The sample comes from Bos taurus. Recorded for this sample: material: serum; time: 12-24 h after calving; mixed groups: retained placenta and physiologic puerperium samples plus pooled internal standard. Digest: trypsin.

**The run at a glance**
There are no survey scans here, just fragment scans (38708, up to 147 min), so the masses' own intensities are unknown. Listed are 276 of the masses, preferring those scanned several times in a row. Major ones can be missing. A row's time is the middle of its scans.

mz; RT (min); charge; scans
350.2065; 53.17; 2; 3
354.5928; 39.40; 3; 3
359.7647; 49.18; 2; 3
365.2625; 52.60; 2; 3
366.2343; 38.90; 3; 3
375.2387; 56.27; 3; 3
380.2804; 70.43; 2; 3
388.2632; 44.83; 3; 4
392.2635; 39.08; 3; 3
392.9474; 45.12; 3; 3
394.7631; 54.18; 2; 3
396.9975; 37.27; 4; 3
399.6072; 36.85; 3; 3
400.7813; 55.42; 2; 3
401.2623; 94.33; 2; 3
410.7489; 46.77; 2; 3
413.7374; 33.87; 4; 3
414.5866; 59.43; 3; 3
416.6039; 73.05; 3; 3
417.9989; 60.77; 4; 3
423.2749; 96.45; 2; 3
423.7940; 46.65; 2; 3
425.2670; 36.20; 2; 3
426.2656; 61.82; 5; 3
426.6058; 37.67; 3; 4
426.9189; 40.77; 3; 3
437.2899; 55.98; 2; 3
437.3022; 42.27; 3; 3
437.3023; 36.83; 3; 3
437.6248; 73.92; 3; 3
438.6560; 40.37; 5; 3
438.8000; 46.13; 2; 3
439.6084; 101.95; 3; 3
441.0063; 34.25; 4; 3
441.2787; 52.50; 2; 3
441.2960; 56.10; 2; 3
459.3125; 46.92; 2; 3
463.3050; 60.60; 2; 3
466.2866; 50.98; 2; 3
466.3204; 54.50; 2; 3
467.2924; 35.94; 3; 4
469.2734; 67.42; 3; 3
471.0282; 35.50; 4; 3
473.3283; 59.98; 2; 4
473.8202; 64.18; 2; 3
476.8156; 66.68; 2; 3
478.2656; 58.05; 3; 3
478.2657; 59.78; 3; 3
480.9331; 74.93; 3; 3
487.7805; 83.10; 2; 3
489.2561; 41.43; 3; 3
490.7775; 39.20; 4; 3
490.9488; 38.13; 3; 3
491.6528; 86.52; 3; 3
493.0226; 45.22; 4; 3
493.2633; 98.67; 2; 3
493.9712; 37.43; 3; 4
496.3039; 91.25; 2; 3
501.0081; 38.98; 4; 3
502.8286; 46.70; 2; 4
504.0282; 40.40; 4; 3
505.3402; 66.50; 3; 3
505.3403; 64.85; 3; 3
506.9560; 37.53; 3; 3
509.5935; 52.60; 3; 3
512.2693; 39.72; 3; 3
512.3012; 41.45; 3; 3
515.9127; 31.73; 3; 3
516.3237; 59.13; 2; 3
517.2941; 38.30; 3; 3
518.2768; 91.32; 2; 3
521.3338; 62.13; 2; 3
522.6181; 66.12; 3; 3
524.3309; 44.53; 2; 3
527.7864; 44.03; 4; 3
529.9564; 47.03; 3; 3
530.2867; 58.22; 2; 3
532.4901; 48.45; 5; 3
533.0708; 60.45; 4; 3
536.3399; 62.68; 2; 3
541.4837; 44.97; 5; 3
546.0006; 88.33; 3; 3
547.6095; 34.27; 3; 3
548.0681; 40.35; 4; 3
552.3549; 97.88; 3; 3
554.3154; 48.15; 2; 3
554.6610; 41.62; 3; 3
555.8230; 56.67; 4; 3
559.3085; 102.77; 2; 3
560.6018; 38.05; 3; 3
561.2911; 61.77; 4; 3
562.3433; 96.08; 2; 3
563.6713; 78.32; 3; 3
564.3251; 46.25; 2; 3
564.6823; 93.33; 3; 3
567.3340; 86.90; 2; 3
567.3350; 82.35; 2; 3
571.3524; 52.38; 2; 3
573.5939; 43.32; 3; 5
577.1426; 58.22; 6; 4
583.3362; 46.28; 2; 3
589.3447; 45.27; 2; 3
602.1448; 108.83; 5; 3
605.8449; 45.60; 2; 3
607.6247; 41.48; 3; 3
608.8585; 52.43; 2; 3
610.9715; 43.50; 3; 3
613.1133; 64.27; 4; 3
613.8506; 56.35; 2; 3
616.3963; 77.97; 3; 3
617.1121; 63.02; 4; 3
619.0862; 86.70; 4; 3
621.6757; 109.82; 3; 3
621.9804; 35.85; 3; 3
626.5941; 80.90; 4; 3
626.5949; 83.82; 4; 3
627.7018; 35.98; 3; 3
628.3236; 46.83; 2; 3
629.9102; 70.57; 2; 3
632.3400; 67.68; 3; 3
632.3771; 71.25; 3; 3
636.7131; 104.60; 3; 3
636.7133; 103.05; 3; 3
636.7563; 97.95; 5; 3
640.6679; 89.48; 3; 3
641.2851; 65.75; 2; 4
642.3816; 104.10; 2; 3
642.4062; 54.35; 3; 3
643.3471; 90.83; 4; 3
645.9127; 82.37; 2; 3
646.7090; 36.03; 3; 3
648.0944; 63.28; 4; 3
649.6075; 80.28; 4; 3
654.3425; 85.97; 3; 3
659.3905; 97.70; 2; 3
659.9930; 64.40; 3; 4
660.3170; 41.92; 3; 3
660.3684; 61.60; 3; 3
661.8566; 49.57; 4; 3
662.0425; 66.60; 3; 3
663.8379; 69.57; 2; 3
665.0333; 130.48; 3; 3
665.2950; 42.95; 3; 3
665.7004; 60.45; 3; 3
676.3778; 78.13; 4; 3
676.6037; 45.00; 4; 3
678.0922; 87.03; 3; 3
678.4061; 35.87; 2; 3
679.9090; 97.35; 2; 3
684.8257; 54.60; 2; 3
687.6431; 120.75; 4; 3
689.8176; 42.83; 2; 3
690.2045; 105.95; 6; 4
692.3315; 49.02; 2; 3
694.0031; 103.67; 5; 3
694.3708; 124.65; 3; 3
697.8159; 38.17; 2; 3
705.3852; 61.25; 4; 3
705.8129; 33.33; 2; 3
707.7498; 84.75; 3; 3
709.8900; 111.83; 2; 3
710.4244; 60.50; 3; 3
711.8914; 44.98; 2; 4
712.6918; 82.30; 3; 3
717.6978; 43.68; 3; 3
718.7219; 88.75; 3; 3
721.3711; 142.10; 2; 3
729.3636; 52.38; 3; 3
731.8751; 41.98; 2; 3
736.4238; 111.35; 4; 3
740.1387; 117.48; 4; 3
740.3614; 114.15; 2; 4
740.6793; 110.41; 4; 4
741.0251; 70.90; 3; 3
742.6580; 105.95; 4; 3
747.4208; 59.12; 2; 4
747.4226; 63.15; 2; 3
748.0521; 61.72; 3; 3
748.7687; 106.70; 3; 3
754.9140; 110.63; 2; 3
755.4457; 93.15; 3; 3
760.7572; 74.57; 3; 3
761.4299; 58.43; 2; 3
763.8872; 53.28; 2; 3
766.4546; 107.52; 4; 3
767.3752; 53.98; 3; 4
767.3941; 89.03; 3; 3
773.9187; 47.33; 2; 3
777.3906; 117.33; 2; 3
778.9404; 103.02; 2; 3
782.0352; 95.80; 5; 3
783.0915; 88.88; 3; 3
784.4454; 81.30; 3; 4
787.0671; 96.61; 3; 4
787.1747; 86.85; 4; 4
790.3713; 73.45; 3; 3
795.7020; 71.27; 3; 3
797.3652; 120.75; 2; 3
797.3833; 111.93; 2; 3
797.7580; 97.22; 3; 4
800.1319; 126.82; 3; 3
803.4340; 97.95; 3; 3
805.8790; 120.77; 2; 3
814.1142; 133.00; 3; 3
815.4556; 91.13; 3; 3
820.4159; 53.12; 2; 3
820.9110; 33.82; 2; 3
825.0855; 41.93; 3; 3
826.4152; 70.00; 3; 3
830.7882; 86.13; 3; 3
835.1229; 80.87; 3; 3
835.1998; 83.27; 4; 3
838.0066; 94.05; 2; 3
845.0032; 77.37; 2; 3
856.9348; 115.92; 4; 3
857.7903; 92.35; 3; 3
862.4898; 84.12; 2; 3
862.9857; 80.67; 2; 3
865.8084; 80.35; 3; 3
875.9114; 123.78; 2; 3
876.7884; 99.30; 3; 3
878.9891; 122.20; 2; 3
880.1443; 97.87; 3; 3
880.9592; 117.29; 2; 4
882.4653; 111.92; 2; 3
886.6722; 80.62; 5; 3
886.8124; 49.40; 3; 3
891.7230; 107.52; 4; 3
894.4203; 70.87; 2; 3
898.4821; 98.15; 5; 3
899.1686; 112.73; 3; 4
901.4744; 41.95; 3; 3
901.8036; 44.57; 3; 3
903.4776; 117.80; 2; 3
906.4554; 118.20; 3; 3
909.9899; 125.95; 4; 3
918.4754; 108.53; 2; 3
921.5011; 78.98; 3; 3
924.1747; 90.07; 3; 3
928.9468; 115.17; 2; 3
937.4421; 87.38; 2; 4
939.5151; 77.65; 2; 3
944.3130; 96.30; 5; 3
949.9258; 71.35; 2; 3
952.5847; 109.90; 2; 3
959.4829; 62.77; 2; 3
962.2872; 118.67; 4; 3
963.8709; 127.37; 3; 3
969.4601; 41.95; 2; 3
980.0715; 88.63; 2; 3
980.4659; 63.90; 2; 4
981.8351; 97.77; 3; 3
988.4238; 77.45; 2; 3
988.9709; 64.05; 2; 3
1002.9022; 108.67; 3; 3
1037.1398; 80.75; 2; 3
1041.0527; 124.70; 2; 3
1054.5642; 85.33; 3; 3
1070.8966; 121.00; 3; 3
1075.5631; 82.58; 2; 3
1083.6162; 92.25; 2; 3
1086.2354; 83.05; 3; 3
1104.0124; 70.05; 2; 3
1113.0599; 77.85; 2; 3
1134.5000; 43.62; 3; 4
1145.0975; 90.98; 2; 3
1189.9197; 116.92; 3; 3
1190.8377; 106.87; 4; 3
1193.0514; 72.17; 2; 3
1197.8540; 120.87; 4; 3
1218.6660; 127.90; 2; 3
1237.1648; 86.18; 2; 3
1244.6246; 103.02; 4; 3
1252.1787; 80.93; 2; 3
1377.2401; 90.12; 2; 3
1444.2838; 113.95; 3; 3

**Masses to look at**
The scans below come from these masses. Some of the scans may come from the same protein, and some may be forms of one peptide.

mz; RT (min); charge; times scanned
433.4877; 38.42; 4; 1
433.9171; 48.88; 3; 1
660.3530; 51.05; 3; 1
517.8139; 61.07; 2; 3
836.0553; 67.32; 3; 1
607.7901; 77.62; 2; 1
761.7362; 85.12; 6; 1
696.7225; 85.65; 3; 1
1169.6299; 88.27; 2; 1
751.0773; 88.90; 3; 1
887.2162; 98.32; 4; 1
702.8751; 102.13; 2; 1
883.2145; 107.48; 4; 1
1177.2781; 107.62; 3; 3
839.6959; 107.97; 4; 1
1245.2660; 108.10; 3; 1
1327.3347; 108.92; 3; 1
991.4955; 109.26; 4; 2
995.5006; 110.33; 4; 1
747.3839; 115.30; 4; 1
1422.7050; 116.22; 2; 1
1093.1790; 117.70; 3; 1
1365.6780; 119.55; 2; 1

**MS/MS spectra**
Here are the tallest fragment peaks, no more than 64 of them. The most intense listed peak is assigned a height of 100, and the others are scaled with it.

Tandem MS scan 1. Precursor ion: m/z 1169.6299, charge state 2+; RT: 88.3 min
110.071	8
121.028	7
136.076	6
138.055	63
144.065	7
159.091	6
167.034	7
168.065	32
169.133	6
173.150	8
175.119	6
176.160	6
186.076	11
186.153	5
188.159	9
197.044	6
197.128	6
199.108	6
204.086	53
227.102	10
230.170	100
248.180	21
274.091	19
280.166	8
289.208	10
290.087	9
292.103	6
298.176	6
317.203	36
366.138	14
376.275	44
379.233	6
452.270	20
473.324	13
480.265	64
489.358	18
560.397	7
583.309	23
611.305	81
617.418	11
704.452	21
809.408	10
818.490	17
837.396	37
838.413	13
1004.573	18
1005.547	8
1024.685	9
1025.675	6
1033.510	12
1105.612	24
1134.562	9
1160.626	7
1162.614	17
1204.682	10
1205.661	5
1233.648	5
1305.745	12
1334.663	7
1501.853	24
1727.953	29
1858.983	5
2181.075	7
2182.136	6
Best match: (tmt)-SYMPEPVTVTWNSGALK(tmt) (0.99)
Source protein: Ig-like domain-containing protein (A0A3Q1M3L6)
Annotation: 136.076: imm(Y) | 159.091: imm(W) | 169.133: PV-CO internal | 197.128: PV internal | 199.108: PE-CO internal | 227.102: PE internal | 230.170: whole tag | 280.166: PVT-H2O internal | 289.208: a1 | 298.176: PVT internal | 317.203: b1 | 376.275: y1 | 452.270: a2 | 480.265: b2 | 489.358: y2 | 560.397: y3 | 583.309: a3 | 611.305: b3 | 617.418: y4 | 704.452: y5 | 809.408: a5 | 818.490: y6 | 837.396: b5 | 1004.573: y7 | 1033.510: b7 | 1105.612: y8 | 1134.562: b8 | 1160.626: prec-H2O++ | 1204.682: y9 | 1233.648: b9 | 1305.745: y10 | 1334.663: b10 | 1501.853: y12 | 1727.953: y14 | 1858.983: y15

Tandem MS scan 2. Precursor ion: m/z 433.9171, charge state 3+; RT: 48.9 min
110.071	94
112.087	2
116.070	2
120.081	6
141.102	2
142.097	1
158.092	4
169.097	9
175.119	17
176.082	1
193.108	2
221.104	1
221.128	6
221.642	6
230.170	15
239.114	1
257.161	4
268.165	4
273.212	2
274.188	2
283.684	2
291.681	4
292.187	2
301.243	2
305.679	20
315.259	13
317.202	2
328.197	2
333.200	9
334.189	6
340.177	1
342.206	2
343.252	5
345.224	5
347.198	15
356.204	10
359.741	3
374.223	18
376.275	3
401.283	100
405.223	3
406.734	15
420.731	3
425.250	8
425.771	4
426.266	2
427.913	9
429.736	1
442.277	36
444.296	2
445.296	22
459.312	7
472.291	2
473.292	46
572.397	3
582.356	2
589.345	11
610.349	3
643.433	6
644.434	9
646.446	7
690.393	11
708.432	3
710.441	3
Best match: (tmt)-SGVHTFPAVR (0.99)
Source protein: a variant or close relative of Ig-like domain-containing protein (A0A3Q1M3L6)
Annotation: 110.071: imm(H) | 112.087: imm(R-NH3) | 120.081: imm(F) | 141.102: PA-CO internal | 158.092: y1-NH3 | 169.097: PA internal | 175.119: y1 | 221.104: HT-H2O internal | 221.642: y4++ | 230.170: whole tag | 239.114: HT internal | 257.161: y2-NH3 | 268.165: PAV internal | 274.188: y2 | 305.679: b4++ | 317.202: b1 | 328.197: y3-NH3 | 345.224: y3 | 347.198: b5-H2O++ | 356.204: b5++ | 374.223: b2 | 405.223: y7-H2O++ | 420.731: b6-H2O++ | 425.250: y4-NH3 | 427.913: prec-H2O+++ | 429.736: b6++ | 442.277: y4 | 445.296: a3 | 473.292: b3 | 582.356: a4 | 589.345: y5 | 610.349: b4 | 690.393: y6

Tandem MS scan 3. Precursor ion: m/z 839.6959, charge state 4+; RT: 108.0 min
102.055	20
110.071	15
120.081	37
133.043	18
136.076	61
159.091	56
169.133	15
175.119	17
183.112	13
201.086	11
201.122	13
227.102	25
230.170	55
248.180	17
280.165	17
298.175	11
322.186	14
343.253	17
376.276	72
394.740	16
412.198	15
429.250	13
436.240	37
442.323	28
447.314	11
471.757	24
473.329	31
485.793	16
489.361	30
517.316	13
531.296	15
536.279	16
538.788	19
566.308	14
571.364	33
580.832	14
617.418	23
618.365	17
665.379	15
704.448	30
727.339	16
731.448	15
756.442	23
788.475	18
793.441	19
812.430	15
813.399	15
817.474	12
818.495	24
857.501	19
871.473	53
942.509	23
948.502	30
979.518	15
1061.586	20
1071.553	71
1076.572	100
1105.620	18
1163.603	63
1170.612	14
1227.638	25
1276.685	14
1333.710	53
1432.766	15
Against scan 1, the neutral mass is about 1017.51 Da heavier. Shared peaks include that scan's y1, y2, y4, y5, y6 and y8.
Best match: (tmt)-STVTLGC(cam)LVSSYMPEPVTVTWNSGALK(tmt) (0.90)
Source protein: Ig-like domain-containing protein (A0A3Q1M3L6)
Annotation: 102.055: imm(E) | 133.043: imm(C(cam)) | 136.076: imm(Y) | 159.091: imm(W) | 230.170: whole tag | 280.165: PVT-H2O internal | 298.175: PVT internal | 376.276: y1 | 489.361: y2 | 517.316: b3 | 617.418: y4 | 618.365: b4 | 704.448: y5 | 731.448: b5 | 788.475: b6 | 818.495: y6 | 948.502: b7 | 1061.586: b8 | 1105.620: y8

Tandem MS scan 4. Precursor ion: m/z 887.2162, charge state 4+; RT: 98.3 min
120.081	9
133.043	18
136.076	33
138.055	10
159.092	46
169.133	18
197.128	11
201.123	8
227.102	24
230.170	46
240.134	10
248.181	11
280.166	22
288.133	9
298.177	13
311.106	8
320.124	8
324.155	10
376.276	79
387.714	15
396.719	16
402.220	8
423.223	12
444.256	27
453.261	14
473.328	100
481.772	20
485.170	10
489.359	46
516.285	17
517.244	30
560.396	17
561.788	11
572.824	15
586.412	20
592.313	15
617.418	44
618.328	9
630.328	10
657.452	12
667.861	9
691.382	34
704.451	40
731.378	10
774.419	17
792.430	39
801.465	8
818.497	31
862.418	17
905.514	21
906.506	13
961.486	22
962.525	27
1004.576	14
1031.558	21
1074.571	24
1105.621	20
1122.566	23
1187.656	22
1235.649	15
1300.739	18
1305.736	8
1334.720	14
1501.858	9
Against scan 3, the neutral mass is about 190.08 Da heavier. Recurring here: scan 3's y1, y2, y4, y5, y6 and y8.
Best match: (tmt)-SSSTVTLGC(cam)LVSSYM(ox)PEPVTVTWNSGALK(tmt) (0.98)
Source protein: Ig-like domain-containing protein (A0A3Q1M3L6)
Annotation: 133.043: imm(C(cam)) | 136.076: imm(Y) | 159.092: imm(W) | 169.133: PV-CO internal | 197.128: PV internal | 201.123: TV internal | 227.102: PE internal | 230.170: whole tag | 280.166: PVT-H2O internal | 288.133: TW internal | 298.177: PVT internal | 311.106: YM(ox) internal | 324.155: PEP internal | 376.276: y1 | 423.223: PEPV internal | 485.170: SSYM(ox) internal | 489.359: y2 | 560.396: y3 | 592.313: b4 | 617.418: y4 | 691.382: b5 | 704.451: y5 | 774.419: b6-H2O | 792.430: b6 | 801.465: y6-NH3 | 818.497: y6 | 905.514: b7 | 1004.576: y7 | 1105.621: y8 | 1122.566: b9 | 1187.656: y9-NH3 | 1235.649: b10 | 1305.736: y10 | 1334.720: b11 | 1501.858: y12
Further peaks fit a co-eluting peptide: (tmt)-GDDITMVLILPK(tmt) (2+), giving 402.220: b2 | 473.328: y2 | 517.244: b3 | 586.412: y3 | 630.328: b4 | 731.378: b5 | 862.418: b6 | 961.486: b7 | 1074.571: b8 | 1300.739: b10

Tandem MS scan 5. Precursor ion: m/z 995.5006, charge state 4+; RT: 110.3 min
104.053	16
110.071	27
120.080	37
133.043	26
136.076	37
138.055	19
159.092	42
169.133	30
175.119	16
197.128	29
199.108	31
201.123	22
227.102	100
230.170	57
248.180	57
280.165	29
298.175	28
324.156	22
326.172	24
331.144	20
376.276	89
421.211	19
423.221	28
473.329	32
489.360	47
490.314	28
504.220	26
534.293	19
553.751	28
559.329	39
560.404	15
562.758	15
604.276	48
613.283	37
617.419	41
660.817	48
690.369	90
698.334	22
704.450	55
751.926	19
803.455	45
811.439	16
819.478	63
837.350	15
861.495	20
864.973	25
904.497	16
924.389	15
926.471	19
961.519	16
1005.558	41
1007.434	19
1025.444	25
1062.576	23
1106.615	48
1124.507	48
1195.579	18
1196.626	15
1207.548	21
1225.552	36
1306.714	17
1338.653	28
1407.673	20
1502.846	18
Against scan 4, this peptide measures about 433.14 Da heavier. Recurring here: that scan's y1, y2, y3, y4 and y5. Moved by the same mass: that scan's b4 to 1025.444 (b8 here), b5 to 1124.507 (b9 here), b6 to 1225.552 (b10 here), b7 to 1338.653 (b11 here).
Best match: (tmt)-C(cam)GDTSSSTVTLGC(cam)LVSSYM(ox)PEPVTVTWNSGALK(tmt) (0.85)
Source protein: a variant or close relative of Ig-like domain-containing protein (A0A3Q1M3L6)
Annotation: 104.053: imm(M) | 133.043: imm(C(cam)) | 136.076: imm(Y) | 159.092: imm(W) | 230.170: whole tag | 280.165: PVT-H2O internal | 298.175: PVT internal | 324.156: PEP internal | 326.172: EPV internal | 331.144: LGC(cam) internal | 376.276: y1 | 423.221: PEPV internal | 489.360: y2 | 560.404: y3 | 617.419: y4 | 704.450: y5 | 837.350: b6 | 924.389: b7 | 1007.434: b8-H2O | 1025.444: b8 | 1124.507: b9 | 1207.548: b10-H2O | 1225.552: b10 | 1338.653: b11

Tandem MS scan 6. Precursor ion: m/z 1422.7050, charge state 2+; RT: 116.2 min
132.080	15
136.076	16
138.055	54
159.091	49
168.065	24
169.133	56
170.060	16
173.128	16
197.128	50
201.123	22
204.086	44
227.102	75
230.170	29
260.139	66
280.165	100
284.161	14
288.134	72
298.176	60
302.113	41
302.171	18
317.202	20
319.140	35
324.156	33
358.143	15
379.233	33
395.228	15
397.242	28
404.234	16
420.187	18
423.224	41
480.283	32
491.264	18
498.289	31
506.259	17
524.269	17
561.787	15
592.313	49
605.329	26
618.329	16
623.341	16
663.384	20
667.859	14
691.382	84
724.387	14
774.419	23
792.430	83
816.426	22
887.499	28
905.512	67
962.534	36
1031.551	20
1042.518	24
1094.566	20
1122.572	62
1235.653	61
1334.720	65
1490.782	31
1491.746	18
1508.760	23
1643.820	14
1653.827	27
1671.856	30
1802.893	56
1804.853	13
Against scan 4, the neutral mass is about 701.44 Da lighter. The peaks in common include scan 4's b4, b5, b6, b7, b9, b10 and b11.
Best match: (tmt)-SSSTVTLGC(cam)LVSSYMPEPVTVTWN (0.99)
Source protein: Ig-like domain-containing protein (A0A3Q1M3L6)
Annotation: 136.076: imm(Y) | 159.091: imm(W) | 169.133: PV-CO internal | 173.128: TV-CO internal | 197.128: PV internal | 201.123: TV internal | 227.102: PE internal | 230.170: whole tag | 260.139: TW-CO internal | 280.165: PVT-H2O internal | 284.161: TVT-H2O internal | 288.134: TW internal | 298.176: PVT internal | 302.113: y2-NH3 | 302.171: TVT internal | 317.202: b1 | 319.140: y2 | 324.156: PEP internal | 358.143: MPE internal | 397.242: PVTV internal | 404.234: b2 | 420.187: y3 | 423.224: PEPV internal | 491.264: b3 | 498.289: PVTVT internal | 524.269: PEPVT internal | 592.313: b4 | 623.341: PEPVTV internal | 663.384: a5 | 691.382: b5 | 774.419: b6-H2O | 792.430: b6 | 816.426: y7 | 887.499: b7-H2O | 905.512: b7 | 962.534: b8 | 1042.518: y9 | 1094.566: a9 | 1122.572: b9 | 1235.653: b10 | 1334.720: b11 | 1490.782: b13-H2O | 1653.827: b14-H2O | 1671.856: b14 | 1802.893: b15

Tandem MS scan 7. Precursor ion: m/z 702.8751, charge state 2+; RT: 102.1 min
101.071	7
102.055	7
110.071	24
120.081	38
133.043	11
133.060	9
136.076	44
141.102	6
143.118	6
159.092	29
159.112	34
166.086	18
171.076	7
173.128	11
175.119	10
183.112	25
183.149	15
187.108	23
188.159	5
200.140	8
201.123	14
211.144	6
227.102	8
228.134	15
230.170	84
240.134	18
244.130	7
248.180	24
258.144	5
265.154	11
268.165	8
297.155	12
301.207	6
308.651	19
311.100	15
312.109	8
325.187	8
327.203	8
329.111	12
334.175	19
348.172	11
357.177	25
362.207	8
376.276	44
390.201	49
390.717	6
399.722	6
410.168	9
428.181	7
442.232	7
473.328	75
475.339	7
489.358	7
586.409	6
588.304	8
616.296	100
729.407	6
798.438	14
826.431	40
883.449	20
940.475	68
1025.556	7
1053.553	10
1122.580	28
Best match: (tmt)-C(cam)PEPLGGLSVF (0.99)
Source protein: a variant or close relative of Ig-like domain-containing protein (A0A3Q1M3L6)
Annotation: 102.055: imm(E) | 120.081: imm(F) | 133.043: imm(C(cam)) | 166.086: y1 | 228.134: LGG internal | 230.170: whole tag | 240.134: GLS-H2O internal | 258.144: GLS internal | 265.154: y2 | 268.165: PLG internal | 325.187: PLGG internal | 334.175: y3-H2O | 362.207: a1 | 390.201: b1 | 588.304: a3 | 616.296: b3 | 798.438: a5 | 826.431: b5 | 883.449: b6 | 940.475: b7 | 1053.553: b8 | 1122.580: b9-H2O

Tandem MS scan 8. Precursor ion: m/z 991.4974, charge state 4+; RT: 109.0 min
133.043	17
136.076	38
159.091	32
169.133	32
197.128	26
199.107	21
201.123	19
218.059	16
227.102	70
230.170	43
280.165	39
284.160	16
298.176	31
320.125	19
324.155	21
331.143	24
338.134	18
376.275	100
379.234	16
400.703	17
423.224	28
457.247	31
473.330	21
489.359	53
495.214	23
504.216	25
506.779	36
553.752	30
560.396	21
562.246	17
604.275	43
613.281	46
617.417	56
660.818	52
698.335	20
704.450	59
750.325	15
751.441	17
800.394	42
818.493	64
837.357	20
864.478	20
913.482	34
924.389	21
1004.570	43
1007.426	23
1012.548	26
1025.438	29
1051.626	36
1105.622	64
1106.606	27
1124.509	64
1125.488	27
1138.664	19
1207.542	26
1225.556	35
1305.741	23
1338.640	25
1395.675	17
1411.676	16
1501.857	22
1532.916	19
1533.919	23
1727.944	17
Compared with scan 5, this peptide measures about 16.01 Da lighter. The peaks in common include scan 5's b9, b10, b11, y1, y2, y3, y4 and y5.
Best match: (tmt)-C(cam)GDTSSSTVTLGC(cam)LVSSYMPEPVTVTWNSGALK(tmt) (0.99)
Source protein: a variant or close relative of Ig-like domain-containing protein (A0A3Q1M3L6)
Annotation: 133.043: imm(C(cam)) | 136.076: imm(Y) | 159.091: imm(W) | 169.133: PV-CO internal | 197.128: PV internal | 199.107: PE-CO internal | 201.123: TV internal | 218.059: GC(cam) internal | 227.102: PE internal | 230.170: whole tag | 280.165: PVT-H2O internal | 298.176: PVT internal | 320.125: SSY-H2O internal | 324.155: PEP internal | 331.143: LGC(cam) internal | 338.134: SSY internal | 376.275: y1 | 423.224: PEPV internal | 489.359: y2 | 560.396: y3 | 562.246: b3 | 617.417: y4 | 704.450: y5 | 750.325: b5 | 751.441: y12++ | 818.493: y6 | 837.357: b6 | 864.478: y14++ | 924.389: b7 | 1004.570: y7 | 1007.426: b8-H2O | 1025.438: b8 | 1105.622: y8 | 1124.509: b9 | 1207.542: b10-H2O | 1225.556: b10 | 1305.741: y10 | 1338.640: b11 | 1395.675: b12 | 1501.857: y12 | 1727.944: y14

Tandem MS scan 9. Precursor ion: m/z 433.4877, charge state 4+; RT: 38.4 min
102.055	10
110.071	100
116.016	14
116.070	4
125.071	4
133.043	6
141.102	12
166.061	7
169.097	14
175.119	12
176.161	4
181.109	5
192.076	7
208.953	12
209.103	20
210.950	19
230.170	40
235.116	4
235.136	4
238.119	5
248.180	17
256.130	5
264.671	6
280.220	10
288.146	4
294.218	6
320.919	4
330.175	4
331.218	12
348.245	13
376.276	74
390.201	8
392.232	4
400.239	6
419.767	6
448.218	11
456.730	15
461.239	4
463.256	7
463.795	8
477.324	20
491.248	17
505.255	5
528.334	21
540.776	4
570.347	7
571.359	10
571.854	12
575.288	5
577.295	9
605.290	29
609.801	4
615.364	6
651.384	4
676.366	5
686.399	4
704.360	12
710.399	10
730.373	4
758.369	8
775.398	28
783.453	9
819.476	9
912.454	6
Best match: (tmt)-TC(cam)NVAHPASSTK(tmt) (0.99)
Source protein: Ig-like domain-containing protein (A0A3Q1M3L6)
Annotation: 110.071: imm(H) | 133.043: imm(C(cam)) | 141.102: PA-CO internal | 169.097: PA internal | 181.109: AH-CO internal | 209.103: AH internal | 230.170: whole tag | 235.116: HP internal | 238.119: PAS-H2O internal | 256.130: PAS internal | 331.218: b1 | 376.276: y1 | 448.218: b6-NH3++ | 456.730: b6++ | 463.256: a2 | 477.324: y2 | 491.248: b2 | 505.255: b7++ | 540.776: b8++ | 575.288: b9-H2O++ | 577.295: a3 | 605.290: b3 | 651.384: y4 | 676.366: a4 | 704.360: b4 | 758.369: b5-NH3 | 775.398: b5 | 819.476: y6 | 912.454: b6

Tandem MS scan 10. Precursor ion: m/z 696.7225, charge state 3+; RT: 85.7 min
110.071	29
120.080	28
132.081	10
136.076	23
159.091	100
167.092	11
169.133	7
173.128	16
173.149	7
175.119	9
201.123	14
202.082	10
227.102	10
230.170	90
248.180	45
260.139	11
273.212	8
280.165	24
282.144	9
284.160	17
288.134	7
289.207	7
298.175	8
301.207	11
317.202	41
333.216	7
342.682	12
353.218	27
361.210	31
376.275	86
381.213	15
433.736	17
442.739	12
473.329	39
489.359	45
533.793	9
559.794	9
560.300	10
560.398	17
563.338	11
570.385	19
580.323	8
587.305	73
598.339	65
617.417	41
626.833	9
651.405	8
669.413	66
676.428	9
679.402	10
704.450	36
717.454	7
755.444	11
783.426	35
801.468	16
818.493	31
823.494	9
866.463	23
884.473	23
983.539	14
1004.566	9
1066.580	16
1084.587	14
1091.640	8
Compared with scan 1, this peptide measures about 250.10 Da lighter. The peaks in common include that scan's y1, y2, y3, y4, y5, y6 and y7. Shifted by that mass: that scan's b3 to 361.210 (b1 here), b5 to 587.305 (b3 here), b7 to 783.426 (b5 here), b8 to 884.473 (b6 here), b9 to 983.539 (b7 here).
Best match: (tmt)-MPEPVTVTWNSGALK(tmt) (0.99)
Source protein: Ig-like domain-containing protein (A0A3Q1M3L6)
Annotation: 159.091: imm(W) | 173.128: VT-CO internal | 201.123: VT internal | 202.082: NS internal | 227.102: PE internal | 230.170: whole tag | 260.139: TW-CO internal | 280.165: PVT-H2O internal | 288.134: TW internal | 298.175: PVT internal | 333.216: a1 | 361.210: b1 | 376.275: y1 | 489.359: y2 | 560.398: y3 | 587.305: b3 | 617.417: y4 | 704.450: y5 | 783.426: b5 | 801.468: y6-NH3 | 818.493: y6 | 866.463: b6-H2O | 884.473: b6 | 983.539: b7 | 1004.566: y7 | 1066.580: b8-H2O | 1084.587: b8

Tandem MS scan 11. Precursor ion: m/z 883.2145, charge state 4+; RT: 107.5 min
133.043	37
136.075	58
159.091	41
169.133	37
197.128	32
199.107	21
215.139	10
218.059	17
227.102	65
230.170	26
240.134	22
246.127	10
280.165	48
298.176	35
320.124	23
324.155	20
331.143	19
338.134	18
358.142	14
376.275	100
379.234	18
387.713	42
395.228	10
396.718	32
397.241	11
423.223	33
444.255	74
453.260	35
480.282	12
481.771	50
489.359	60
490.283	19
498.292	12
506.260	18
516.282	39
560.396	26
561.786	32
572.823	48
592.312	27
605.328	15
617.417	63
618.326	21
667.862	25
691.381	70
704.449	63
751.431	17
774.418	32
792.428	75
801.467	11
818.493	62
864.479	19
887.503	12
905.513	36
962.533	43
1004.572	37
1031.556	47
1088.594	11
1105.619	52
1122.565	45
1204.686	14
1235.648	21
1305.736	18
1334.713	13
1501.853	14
Compared with scan 4, this peptide measures about 16.01 Da lighter. Recurring here: scan 4's y3, y4, y5, y6, y7, y8, y10 and y12.
Best match: (tmt)-SSSTVTLGC(cam)LVSSYMPEPVTVTWNSGALK(tmt) (0.99)
Source protein: Ig-like domain-containing protein (A0A3Q1M3L6)
Annotation: 133.043: imm(C(cam)) | 136.075: imm(Y) | 159.091: imm(W) | 169.133: PV-CO internal | 197.128: PV internal | 199.107: PE-CO internal | 215.139: TL internal | 218.059: GC(cam) internal | 227.102: PE internal | 230.170: whole tag | 280.165: PVT-H2O internal | 298.176: PVT internal | 320.124: SSY-H2O internal | 324.155: PEP internal | 331.143: LGC(cam) internal | 338.134: SSY internal | 358.142: MPE internal | 376.275: y1 | 397.241: PVTV internal | 423.223: PEPV internal | 489.359: y2 | 498.292: PVTVT internal | 560.396: y3 | 592.312: b4 | 617.417: y4 | 691.381: b5 | 704.449: y5 | 751.431: y12++ | 774.418: b6-H2O | 792.428: b6 | 801.467: y6-NH3 | 818.493: y6 | 864.479: y14++ | 887.503: b7-H2O | 905.513: b7 | 962.533: b8 | 1004.572: y7 | 1088.594: y8-NH3 | 1105.619: y8 | 1122.565: b9 | 1204.686: y9 | 1235.648: b10 | 1305.736: y10 | 1334.713: b11 | 1501.853: y12

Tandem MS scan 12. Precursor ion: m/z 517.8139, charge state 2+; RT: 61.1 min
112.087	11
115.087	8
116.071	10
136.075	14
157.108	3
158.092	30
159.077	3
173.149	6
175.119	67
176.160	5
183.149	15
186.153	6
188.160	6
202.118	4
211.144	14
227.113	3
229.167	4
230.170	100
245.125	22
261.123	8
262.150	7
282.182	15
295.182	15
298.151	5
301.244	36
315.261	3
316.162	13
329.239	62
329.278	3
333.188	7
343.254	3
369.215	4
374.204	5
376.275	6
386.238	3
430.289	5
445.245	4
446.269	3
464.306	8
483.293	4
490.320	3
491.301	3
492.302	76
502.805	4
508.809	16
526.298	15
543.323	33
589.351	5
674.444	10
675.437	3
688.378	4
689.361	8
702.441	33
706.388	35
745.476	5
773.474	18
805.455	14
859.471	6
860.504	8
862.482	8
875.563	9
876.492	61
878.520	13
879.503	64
Best match: (tmt)-VYPLASR (0.99)
Source protein: a variant or close relative of Ig-like domain-containing protein (A0A3Q1M3L6)
Annotation: 112.087: imm(R-NH3) | 136.075: imm(Y) | 157.108: y1-H2O | 158.092: y1-NH3 | 159.077: AS internal | 175.119: y1 | 183.149: PL-CO internal | 211.144: PL internal | 230.170: whole tag | 245.125: y2-NH3 | 261.123: YP internal | 262.150: y2 | 282.182: PLA internal | 301.244: a1 | 316.162: y3-NH3 | 329.239: b1 | 333.188: y3 | 369.215: PLAS internal | 374.204: YPL internal | 445.245: YPLA internal | 446.269: y4 | 464.306: a2 | 492.302: b2 | 508.809: prec-H2O++ | 526.298: y5-NH3 | 543.323: y5 | 589.351: b3 | 674.444: a4 | 688.378: y6-H2O | 689.361: y6-NH3 | 702.441: b4 | 706.388: y6 | 745.476: a5 | 773.474: b5 | 860.504: b6

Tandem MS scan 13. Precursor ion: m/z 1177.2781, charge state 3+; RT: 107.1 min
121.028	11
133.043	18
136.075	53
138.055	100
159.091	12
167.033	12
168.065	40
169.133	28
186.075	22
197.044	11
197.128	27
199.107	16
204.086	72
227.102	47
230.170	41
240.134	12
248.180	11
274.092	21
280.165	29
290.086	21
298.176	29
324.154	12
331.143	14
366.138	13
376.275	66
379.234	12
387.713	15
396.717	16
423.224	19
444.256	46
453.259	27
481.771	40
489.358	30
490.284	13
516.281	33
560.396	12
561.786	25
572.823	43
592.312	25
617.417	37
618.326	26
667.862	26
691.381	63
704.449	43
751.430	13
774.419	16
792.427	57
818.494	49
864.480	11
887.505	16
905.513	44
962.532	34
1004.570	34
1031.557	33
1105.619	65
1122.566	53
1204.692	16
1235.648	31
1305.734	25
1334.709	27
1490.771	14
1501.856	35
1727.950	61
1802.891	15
The same neutral mass as scan 11, at another charge and at about the same time. Recurring here: that scan's y6, y7, y8, y9, y10, y12, y12++ and y14++.
Best match: (tmt)-SSSTVTLGC(cam)LVSSYMPEPVTVTWNSGALK(tmt) (0.99)
Source protein: Ig-like domain-containing protein (A0A3Q1M3L6)
Annotation: 133.043: imm(C(cam)) | 136.075: imm(Y) | 159.091: imm(W) | 169.133: PV-CO internal | 197.128: PV internal | 199.107: PE-CO internal | 227.102: PE internal | 230.170: whole tag | 280.165: PVT-H2O internal | 298.176: PVT internal | 324.154: PEP internal | 331.143: LGC(cam) internal | 376.275: y1 | 423.224: PEPV internal | 489.358: y2 | 560.396: y3 | 592.312: b4 | 617.417: y4 | 691.381: b5 | 704.449: y5 | 751.430: y12++ | 774.419: b6-H2O | 792.427: b6 | 818.494: y6 | 864.480: y14++ | 887.505: b7-H2O | 905.513: b7 | 962.532: b8 | 1004.570: y7 | 1105.619: y8 | 1122.566: b9 | 1204.692: y9 | 1235.648: b10 | 1305.734: y10 | 1334.709: b11 | 1490.771: b13-H2O | 1501.856: y12 | 1727.950: y14 | 1802.891: b15

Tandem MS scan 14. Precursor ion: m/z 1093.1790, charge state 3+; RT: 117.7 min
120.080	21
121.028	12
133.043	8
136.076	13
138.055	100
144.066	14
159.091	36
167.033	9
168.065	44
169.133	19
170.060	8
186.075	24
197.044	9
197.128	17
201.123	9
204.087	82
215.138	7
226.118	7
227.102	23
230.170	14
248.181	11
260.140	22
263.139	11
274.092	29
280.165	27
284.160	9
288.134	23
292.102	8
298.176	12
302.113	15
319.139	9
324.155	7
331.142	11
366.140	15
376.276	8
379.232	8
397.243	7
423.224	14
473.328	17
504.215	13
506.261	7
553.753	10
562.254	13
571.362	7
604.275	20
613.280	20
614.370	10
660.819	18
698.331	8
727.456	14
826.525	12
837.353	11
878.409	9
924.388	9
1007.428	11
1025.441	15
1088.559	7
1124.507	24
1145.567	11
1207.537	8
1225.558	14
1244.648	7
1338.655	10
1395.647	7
Against scan 6, the neutral mass is about 433.12 Da heavier. The peaks in common include scan 6's y2. Moved by the same mass: scan 6's b2 to 837.353 (b6 here), b3 to 924.388 (b7 here), b4 to 1025.441 (b8 here), b5 to 1124.507 (b9 here), b6 to 1225.558 (b10 here).
Best match: (tmt)-C(cam)GDTSSSTVTLGC(cam)LVSSYMPEPVTVTWN (0.90)
Source protein: a variant or close relative of Ig-like domain-containing protein (A0A3Q1M3L6)
Annotation: 133.043: imm(C(cam)) | 136.076: imm(Y) | 159.091: imm(W) | 230.170: whole tag | 302.113: y2-NH3 | 319.139: y2 | 562.254: b3 | 837.353: b6 | 924.388: b7 | 1007.428: b8-H2O | 1025.441: b8 | 1124.507: b9 | 1207.537: b10-H2O | 1225.558: b10 | 1338.655: b11 | 1395.647: b12

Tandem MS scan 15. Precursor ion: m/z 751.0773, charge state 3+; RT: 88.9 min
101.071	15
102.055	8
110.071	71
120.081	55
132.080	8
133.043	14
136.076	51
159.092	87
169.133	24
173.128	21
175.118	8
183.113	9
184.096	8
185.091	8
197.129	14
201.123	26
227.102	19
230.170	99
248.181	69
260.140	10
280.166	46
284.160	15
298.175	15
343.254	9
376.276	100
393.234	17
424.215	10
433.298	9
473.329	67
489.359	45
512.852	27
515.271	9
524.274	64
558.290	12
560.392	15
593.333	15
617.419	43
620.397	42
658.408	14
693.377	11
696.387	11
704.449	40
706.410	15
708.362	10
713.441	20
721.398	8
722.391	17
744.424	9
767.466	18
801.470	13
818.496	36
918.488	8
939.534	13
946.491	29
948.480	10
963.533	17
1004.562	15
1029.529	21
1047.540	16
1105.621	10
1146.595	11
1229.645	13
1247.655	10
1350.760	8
Compared with scan 1, this peptide measures about 87.04 Da lighter. Shared peaks include that scan's y1, y2, y3, y4, y5, y6 and y8. Moved by the same mass: that scan's b2 to 393.234 (b1 here), b3 to 524.274 (b2 here), b7 to 946.491 (b6 here), b8 to 1047.540 (b7 here), b10 to 1247.655 (b9 here).
Best match: (tmt)-YMPEPVTVTWNSGALK(tmt) (0.99)
Source protein: Ig-like domain-containing protein (A0A3Q1M3L6)
Annotation: 102.055: imm(E) | 136.076: imm(Y) | 159.092: imm(W) | 169.133: PV-CO internal | 173.128: VT-CO internal | 183.113: VT-H2O internal | 197.129: PV internal | 201.123: VT internal | 227.102: PE internal | 230.170: whole tag | 280.166: PVT-H2O internal | 298.175: PVT internal | 376.276: y1 | 393.234: b1 | 489.359: y2 | 524.274: b2 | 560.392: y3 | 593.333: a3 | 617.419: y4 | 704.449: y5 | 801.470: y6-NH3 | 818.496: y6 | 946.491: b6 | 1029.529: b7-H2O | 1047.540: b7 | 1105.621: y8 | 1229.645: b9-H2O | 1247.655: b9

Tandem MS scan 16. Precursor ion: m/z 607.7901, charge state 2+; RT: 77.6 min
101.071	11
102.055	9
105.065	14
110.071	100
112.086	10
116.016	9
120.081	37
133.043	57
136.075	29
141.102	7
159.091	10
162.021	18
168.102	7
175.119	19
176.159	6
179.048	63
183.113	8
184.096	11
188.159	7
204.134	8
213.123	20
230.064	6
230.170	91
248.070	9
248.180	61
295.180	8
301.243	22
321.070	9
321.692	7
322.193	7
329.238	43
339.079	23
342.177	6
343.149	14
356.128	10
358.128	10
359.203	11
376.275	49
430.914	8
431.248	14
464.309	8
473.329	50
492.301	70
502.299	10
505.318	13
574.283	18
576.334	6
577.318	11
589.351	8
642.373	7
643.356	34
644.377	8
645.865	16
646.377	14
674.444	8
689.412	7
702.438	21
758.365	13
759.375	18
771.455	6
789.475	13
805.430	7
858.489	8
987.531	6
Best match: (tmt)-VYPLSSC(cam)C(cam) (0.99)
Source protein: Ig-like domain-containing protein (A0A3Q1M3L6)
Annotation: 133.043: imm(C(cam)) | 136.075: imm(Y) | 179.048: y1 | 230.170: whole tag | 301.243: a1 | 321.070: y2-H2O | 329.238: b1 | 339.079: y2 | 464.309: a2 | 492.301: b2 | 589.351: b3 | 674.444: a4 | 702.438: b4 | 771.455: b5-H2O | 789.475: b5 | 858.489: b6-H2O

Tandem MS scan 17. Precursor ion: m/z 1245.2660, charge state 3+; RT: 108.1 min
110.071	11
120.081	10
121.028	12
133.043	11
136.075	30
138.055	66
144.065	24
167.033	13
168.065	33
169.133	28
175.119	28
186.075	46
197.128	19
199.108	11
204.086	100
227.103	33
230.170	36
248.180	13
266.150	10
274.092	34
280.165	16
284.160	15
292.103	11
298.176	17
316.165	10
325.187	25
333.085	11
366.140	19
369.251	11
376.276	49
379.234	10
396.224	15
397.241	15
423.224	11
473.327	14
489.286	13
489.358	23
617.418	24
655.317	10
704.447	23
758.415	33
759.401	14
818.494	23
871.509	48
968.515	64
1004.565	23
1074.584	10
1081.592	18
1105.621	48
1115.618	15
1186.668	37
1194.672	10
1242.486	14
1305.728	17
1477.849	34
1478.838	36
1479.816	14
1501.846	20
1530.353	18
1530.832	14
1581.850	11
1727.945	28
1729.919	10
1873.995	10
Relative to scan 8, this peptide measures about 229.18 Da lighter. The peaks in common include that scan's y4, y5, y6, y7, y8, y10, y12 and y14.
Best match: C(cam)GDTSSSTVTLGC(cam)LVSSYMPEPVTVTWNSGALK(tmt) (0.90)
Source protein: a variant or close relative of Ig-like domain-containing protein (A0A3Q1M3L6)
Annotation: 133.043: a1 | 136.075: imm(Y) | 230.170: whole tag | 280.165: PVT-H2O internal | 298.176: PVT internal | 333.085: b3 | 376.276: y1 | 397.241: PVTV internal | 423.224: PEPV internal | 489.358: y2 | 617.418: y4 | 704.447: y5 | 818.494: y6 | 1004.565: y7 | 1105.621: y8 | 1186.668: y9-H2O | 1305.728: y10 | 1501.846: y12 | 1727.945: y14

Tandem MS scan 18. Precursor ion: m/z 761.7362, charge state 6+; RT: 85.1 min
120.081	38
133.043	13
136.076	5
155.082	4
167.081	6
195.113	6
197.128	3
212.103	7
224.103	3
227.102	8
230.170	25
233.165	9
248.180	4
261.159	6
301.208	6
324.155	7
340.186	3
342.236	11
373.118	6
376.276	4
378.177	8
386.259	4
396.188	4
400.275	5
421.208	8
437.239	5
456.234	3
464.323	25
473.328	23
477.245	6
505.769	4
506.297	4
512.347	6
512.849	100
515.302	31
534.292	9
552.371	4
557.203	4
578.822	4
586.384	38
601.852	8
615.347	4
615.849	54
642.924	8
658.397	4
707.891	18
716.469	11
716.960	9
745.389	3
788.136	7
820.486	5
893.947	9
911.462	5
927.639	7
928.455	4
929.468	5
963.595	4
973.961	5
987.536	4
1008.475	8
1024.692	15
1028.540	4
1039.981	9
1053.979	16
Best match: (tmt)-AVDPTC(cam)K(tmt)PSPC(cam)DC(cam)C(cam)PPPELPGGPSVFIFPPK(tmt)PK(tmt) (0.99)
Source protein: Ig-like domain-containing protein (A0A3Q1M3L6)
Annotation: 120.081: imm(F) | 133.043: imm(C(cam)) | 155.082: PG internal | 195.113: PP internal | 212.103: PGG internal | 227.102: PE internal | 230.170: whole tag | 233.165: FI-CO internal | 261.159: FI internal | 301.208: b1 | 324.155: PPE internal | 340.186: PEL internal | 342.236: y5+++ | 373.118: PC(cam)D internal | 376.276: y1 | 396.188: PGGPS internal | 400.275: b2 | 421.208: PPPE internal | 437.239: PPEL internal | 464.323: y4++ | 473.328: y2 | 512.849: y5++ | 515.302: b3 | 534.292: PPPEL internal | 552.371: PPK(tmt) internal | 557.203: PSPC(cam)D internal | 586.384: y6++ | 615.347: C(cam)K(tmt)P internal | 615.849: b7++ | 642.924: y7++ | 707.891: b9++ | 788.136: y18+++ | 820.486: y19+++ | 893.947: b12++ | 927.639: y4 | 973.961: b13++ | 1024.692: y5 | 1053.979: b14++

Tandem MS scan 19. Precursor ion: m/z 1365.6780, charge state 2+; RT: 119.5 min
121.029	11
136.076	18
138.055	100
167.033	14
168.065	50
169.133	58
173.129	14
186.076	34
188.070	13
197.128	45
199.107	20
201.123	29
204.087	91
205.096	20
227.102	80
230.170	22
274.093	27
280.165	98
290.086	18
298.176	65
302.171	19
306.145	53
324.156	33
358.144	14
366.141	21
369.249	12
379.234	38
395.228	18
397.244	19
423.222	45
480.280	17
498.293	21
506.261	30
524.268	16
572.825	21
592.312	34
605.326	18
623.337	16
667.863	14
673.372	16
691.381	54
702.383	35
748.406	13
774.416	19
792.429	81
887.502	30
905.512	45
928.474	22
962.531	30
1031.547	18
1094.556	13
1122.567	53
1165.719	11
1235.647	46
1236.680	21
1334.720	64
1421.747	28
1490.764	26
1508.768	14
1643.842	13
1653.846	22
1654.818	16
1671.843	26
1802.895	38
Against scan 6, the neutral mass is about 114.05 Da lighter. Recurring here: scan 6's b6, b7, b8, b9, b10, b11, b14 and b15. Moved by the same mass: that scan's y7 to 702.383 (y6 here), y9 to 928.474 (y8 here).
Best match: (tmt)-SSSTVTLGC(cam)LVSSYMPEPVTVTW (0.99)
Source protein: Ig-like domain-containing protein (A0A3Q1M3L6)
Annotation: 136.076: imm(Y) | 169.133: PV-CO internal | 173.129: TV-CO internal | 197.128: PV internal | 199.107: PE-CO internal | 201.123: TV internal | 205.096: y1 | 227.102: PE internal | 230.170: whole tag | 280.165: PVT-H2O internal | 298.176: PVT internal | 302.171: TVT internal | 306.145: y2 | 324.156: PEP internal | 358.144: MPE internal | 397.244: PVTV internal | 423.222: PEPV internal | 498.293: PVTVT internal | 506.261: y4 | 524.268: PEPVT internal | 592.312: b4 | 605.326: y5 | 623.337: PEPVTV internal | 673.372: b5-H2O | 691.381: b5 | 702.383: y6 | 774.416: b6-H2O | 792.429: b6 | 887.502: b7-H2O | 905.512: b7 | 928.474: y8 | 962.531: b8 | 1122.567: b9 | 1235.647: b10 | 1334.720: b11 | 1421.747: b12 | 1490.764: b13-H2O | 1508.768: b13 | 1643.842: a14 | 1653.846: b14-H2O | 1671.843: b14 | 1802.895: b15

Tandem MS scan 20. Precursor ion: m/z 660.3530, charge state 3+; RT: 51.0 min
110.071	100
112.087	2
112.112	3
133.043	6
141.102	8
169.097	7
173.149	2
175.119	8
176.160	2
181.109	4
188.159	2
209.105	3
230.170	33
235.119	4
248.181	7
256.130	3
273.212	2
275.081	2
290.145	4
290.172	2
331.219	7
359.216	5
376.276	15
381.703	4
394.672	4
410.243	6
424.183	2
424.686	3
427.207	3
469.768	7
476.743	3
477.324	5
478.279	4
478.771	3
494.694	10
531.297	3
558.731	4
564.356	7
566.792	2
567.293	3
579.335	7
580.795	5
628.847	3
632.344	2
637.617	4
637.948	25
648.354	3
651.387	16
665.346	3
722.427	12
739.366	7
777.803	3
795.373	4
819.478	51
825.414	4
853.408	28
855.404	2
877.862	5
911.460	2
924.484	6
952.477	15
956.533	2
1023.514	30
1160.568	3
Relative to scan 9, this peptide measures about 248.12 Da heavier. Recurring here: that scan's b1, y1, y2, y4 and y6. Shifted by that mass: scan 9's b2 to 739.366 (b4 here), b3 to 853.408 (b5 here), b4 to 952.477 (b6 here), b5 to 1023.514 (b7 here), b6 to 1160.568 (b8 here).
Best match: (tmt)-TFTC(cam)NVAHPASSTK(tmt) (0.99)
Source protein: Ig-like domain-containing protein (A0A3Q1M3L6)
Annotation: 110.071: imm(H) | 133.043: imm(C(cam)) | 141.102: PA-CO internal | 169.097: PA internal | 181.109: AH-CO internal | 209.105: AH internal | 230.170: whole tag | 235.119: HP internal | 256.130: PAS internal | 275.081: C(cam)N internal | 331.219: b1 | 376.276: y1 | 410.243: y6++ | 469.768: y7-H2O++ | 477.324: y2 | 478.771: y7++ | 564.356: y3 | 579.335: b3 | 580.795: b8++ | 651.387: y4 | 722.427: y5 | 739.366: b4 | 819.478: y6 | 825.414: a5 | 853.408: b5 | 924.484: a6 | 952.477: b6 | 956.533: y7 | 1023.514: b7 | 1160.568: b8

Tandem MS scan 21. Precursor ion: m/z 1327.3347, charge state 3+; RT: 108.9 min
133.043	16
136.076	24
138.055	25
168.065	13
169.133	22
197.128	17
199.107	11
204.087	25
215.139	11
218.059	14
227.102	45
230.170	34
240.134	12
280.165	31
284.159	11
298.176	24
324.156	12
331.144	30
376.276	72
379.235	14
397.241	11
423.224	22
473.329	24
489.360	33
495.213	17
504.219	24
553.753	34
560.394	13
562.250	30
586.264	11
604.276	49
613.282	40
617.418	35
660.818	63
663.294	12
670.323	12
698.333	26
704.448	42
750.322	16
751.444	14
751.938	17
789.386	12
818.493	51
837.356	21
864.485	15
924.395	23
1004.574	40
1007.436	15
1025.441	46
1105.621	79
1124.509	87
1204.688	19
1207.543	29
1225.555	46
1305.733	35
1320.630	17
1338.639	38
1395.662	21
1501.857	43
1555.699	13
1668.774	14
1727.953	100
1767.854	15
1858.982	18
Best match: (tmt)-C(cam)GDTSSSTVTLGC(cam)LVSSYM(ox)PEPVTVTWNSGALK(tmt) picked at isotope +1 (0.90)
Source protein: a variant or close relative of Ig-like domain-containing protein (A0A3Q1M3L6)
Annotation: 133.043: imm(C(cam)) | 136.076: imm(Y) | 169.133: PV-CO internal | 197.128: PV internal | 199.107: PE-CO internal | 215.139: TL internal | 218.059: GC(cam) internal | 227.102: PE internal | 230.170: whole tag | 280.165: PVT-H2O internal | 298.176: PVT internal | 324.156: PEP internal | 331.144: LGC(cam) internal | 376.276: y1 | 397.241: PVTV internal | 423.224: PEPV internal | 489.360: y2 | 560.394: y3 | 562.250: b3 | 617.418: y4 | 663.294: b4 | 704.448: y5 | 750.322: b5 | 818.493: y6 | 837.356: b6 | 864.485: y14++ | 924.395: b7 | 1004.574: y7 | 1007.436: b8-H2O | 1025.441: b8 | 1105.621: y8 | 1124.509: b9 | 1204.688: y9 | 1207.543: b10-H2O | 1225.555: b10 | 1305.733: y10 | 1320.630: b11-H2O | 1338.639: b11 | 1395.662: b12 | 1501.857: y12 | 1555.699: b13 | 1668.774: b14 | 1727.953: y14 | 1767.854: b15

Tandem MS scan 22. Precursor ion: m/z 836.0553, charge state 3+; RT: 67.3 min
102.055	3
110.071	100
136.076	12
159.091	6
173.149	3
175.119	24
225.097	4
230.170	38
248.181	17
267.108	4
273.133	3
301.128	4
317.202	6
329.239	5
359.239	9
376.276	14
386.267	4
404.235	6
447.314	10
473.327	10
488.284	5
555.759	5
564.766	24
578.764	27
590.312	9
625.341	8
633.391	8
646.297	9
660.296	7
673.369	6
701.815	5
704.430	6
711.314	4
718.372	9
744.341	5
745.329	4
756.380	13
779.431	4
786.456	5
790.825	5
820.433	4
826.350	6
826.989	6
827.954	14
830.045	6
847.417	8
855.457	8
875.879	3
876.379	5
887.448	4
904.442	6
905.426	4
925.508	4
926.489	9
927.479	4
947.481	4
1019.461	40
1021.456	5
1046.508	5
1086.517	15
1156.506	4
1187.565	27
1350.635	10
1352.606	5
Best match: (tmt)-SSWQEGDHYTC(cam)AVMHEALR (0.99)
Source protein: a variant or close relative of Ig-like domain-containing protein (A0A3Q1M3L6)
Annotation: 102.055: imm(E) | 110.071: imm(H) | 136.076: imm(Y) | 159.091: imm(W) | 175.119: y1 | 230.170: whole tag | 267.108: HE internal | 273.133: HY-CO internal | 301.128: HY internal | 317.202: b1 | 359.239: y3 | 404.235: b2 | 488.284: y4 | 578.764: b8++ | 590.312: b3 | 625.341: y5 | 660.296: b9++ | 701.815: b10-H2O++ | 718.372: b4 | 744.341: y12++ | 756.380: y6 | 790.825: b11++ | 826.350: b12++ | 830.045: prec-H2O+++ | 847.417: b5 | 855.457: y7 | 875.879: b13++ | 876.379: b13++ 13C | 904.442: b6 | 926.489: y8 | 1019.461: b7 | 1086.517: y9 | 1156.506: b8 | 1187.565: y10 | 1350.635: y11

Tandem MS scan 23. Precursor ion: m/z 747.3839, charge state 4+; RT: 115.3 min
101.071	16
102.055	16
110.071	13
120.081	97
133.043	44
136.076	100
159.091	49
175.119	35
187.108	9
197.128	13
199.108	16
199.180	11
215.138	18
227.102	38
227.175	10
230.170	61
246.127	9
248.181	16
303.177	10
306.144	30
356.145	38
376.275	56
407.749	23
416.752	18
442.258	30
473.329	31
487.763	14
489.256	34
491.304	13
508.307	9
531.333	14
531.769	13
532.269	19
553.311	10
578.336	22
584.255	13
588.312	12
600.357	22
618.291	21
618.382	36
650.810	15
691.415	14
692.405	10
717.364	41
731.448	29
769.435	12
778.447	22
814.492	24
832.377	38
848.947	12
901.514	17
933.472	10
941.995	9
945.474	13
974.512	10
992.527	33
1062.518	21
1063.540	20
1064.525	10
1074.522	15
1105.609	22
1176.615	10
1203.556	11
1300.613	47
Best match: (tmt)-STLSLTC(cam)LITGFYPEEIDVEWQR (0.99)
Source protein: a variant or close relative of Ig-like domain-containing protein (A0A3Q1M3L6)
Annotation: 101.071: imm(Q) | 102.055: imm(E) | 120.081: imm(F) | 133.043: imm(C(cam)) | 136.076: imm(Y) | 159.091: imm(W) | 175.119: y1 | 197.128: TL-H2O internal | 199.108: PE-CO internal | 199.180: LI-CO internal | 215.138: TL internal | 227.102: PE internal | 227.175: LI internal | 230.170: whole tag | 303.177: y2 | 306.144: TGF internal | 356.145: PEE internal | 489.256: y3 | 531.333: b3 | 584.255: PEEID internal | 600.357: b4-H2O | 618.291: y4 | 650.810: y10++ | 717.364: y5 | 731.448: b5 | 814.492: b6-H2O | 945.474: y7 | 974.512: b7-H2O | 992.527: b7 | 1074.522: y8 | 1105.609: b8 | 1203.556: y9 | 1300.613: y10

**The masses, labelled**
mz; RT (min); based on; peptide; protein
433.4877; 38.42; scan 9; (tmt)-TC(cam)NVAHPASSTK(tmt); Ig-like domain-containing protein (A0A3Q1M3L6)
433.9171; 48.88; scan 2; (tmt)-SGVHTFPAVR; a variant or close relative of Ig-like domain-containing protein (A0A3Q1M3L6)
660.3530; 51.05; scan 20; (tmt)-TFTC(cam)NVAHPASSTK(tmt); Ig-like domain-containing protein (A0A3Q1M3L6)
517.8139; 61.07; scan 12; (tmt)-VYPLASR; a variant or close relative of Ig-like domain-containing protein (A0A3Q1M3L6)
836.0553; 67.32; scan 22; (tmt)-SSWQEGDHYTC(cam)AVMHEALR; a variant or close relative of Ig-like domain-containing protein (A0A3Q1M3L6)
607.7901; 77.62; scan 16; (tmt)-VYPLSSC(cam)C(cam); Ig-like domain-containing protein (A0A3Q1M3L6)
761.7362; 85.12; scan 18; (tmt)-AVDPTC(cam)K(tmt)PSPC(cam)DC(cam)C(cam)PPPELPGGPSVFIFPPK(tmt)PK(tmt); Ig-like domain-containing protein (A0A3Q1M3L6)
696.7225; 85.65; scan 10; (tmt)-MPEPVTVTWNSGALK(tmt); Ig-like domain-containing protein (A0A3Q1M3L6)
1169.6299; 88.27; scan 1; (tmt)-SYMPEPVTVTWNSGALK(tmt); Ig-like domain-containing protein (A0A3Q1M3L6)
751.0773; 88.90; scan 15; (tmt)-YMPEPVTVTWNSGALK(tmt); Ig-like domain-containing protein (A0A3Q1M3L6)
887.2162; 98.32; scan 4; (tmt)-SSSTVTLGC(cam)LVSSYM(ox)PEPVTVTWNSGALK(tmt); Ig-like domain-containing protein (A0A3Q1M3L6)
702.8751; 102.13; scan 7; (tmt)-C(cam)PEPLGGLSVF; a variant or close relative of Ig-like domain-containing protein (A0A3Q1M3L6)
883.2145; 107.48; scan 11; (tmt)-SSSTVTLGC(cam)LVSSYMPEPVTVTWNSGALK(tmt); Ig-like domain-containing protein (A0A3Q1M3L6)
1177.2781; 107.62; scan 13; (tmt)-SSSTVTLGC(cam)LVSSYMPEPVTVTWNSGALK(tmt); Ig-like domain-containing protein (A0A3Q1M3L6)
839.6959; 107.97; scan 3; (tmt)-STVTLGC(cam)LVSSYMPEPVTVTWNSGALK(tmt); Ig-like domain-containing protein (A0A3Q1M3L6)
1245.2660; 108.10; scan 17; C(cam)GDTSSSTVTLGC(cam)LVSSYMPEPVTVTWNSGALK(tmt); a variant or close relative of Ig-like domain-containing protein (A0A3Q1M3L6)
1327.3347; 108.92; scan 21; (tmt)-C(cam)GDTSSSTVTLGC(cam)LVSSYM(ox)PEPVTVTWNSGALK(tmt) picked at isotope +1; a variant or close relative of Ig-like domain-containing protein (A0A3Q1M3L6)
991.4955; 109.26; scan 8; (tmt)-C(cam)GDTSSSTVTLGC(cam)LVSSYMPEPVTVTWNSGALK(tmt); a variant or close relative of Ig-like domain-containing protein (A0A3Q1M3L6)
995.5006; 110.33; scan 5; (tmt)-C(cam)GDTSSSTVTLGC(cam)LVSSYM(ox)PEPVTVTWNSGALK(tmt); a variant or close relative of Ig-like domain-containing protein (A0A3Q1M3L6)
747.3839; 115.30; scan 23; (tmt)-STLSLTC(cam)LITGFYPEEIDVEWQR; a variant or close relative of Ig-like domain-containing protein (A0A3Q1M3L6)
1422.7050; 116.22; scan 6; (tmt)-SSSTVTLGC(cam)LVSSYMPEPVTVTWN; Ig-like domain-containing protein (A0A3Q1M3L6)
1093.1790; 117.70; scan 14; (tmt)-C(cam)GDTSSSTVTLGC(cam)LVSSYMPEPVTVTWN; a variant or close relative of Ig-like domain-containing protein (A0A3Q1M3L6)
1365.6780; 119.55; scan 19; (tmt)-SSSTVTLGC(cam)LVSSYMPEPVTVTW; Ig-like domain-containing protein (A0A3Q1M3L6)

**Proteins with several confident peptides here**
- Scans 1, 2, 3, 4, 5, 6, 7, 8, 9, 10, 11, 12, 13, 14, 15, 16, 17, 18, 19, 20, 21, 22 and 23: 18 peptides of Ig-like domain-containing protein (A0A3Q1M3L6) or of its close relatives.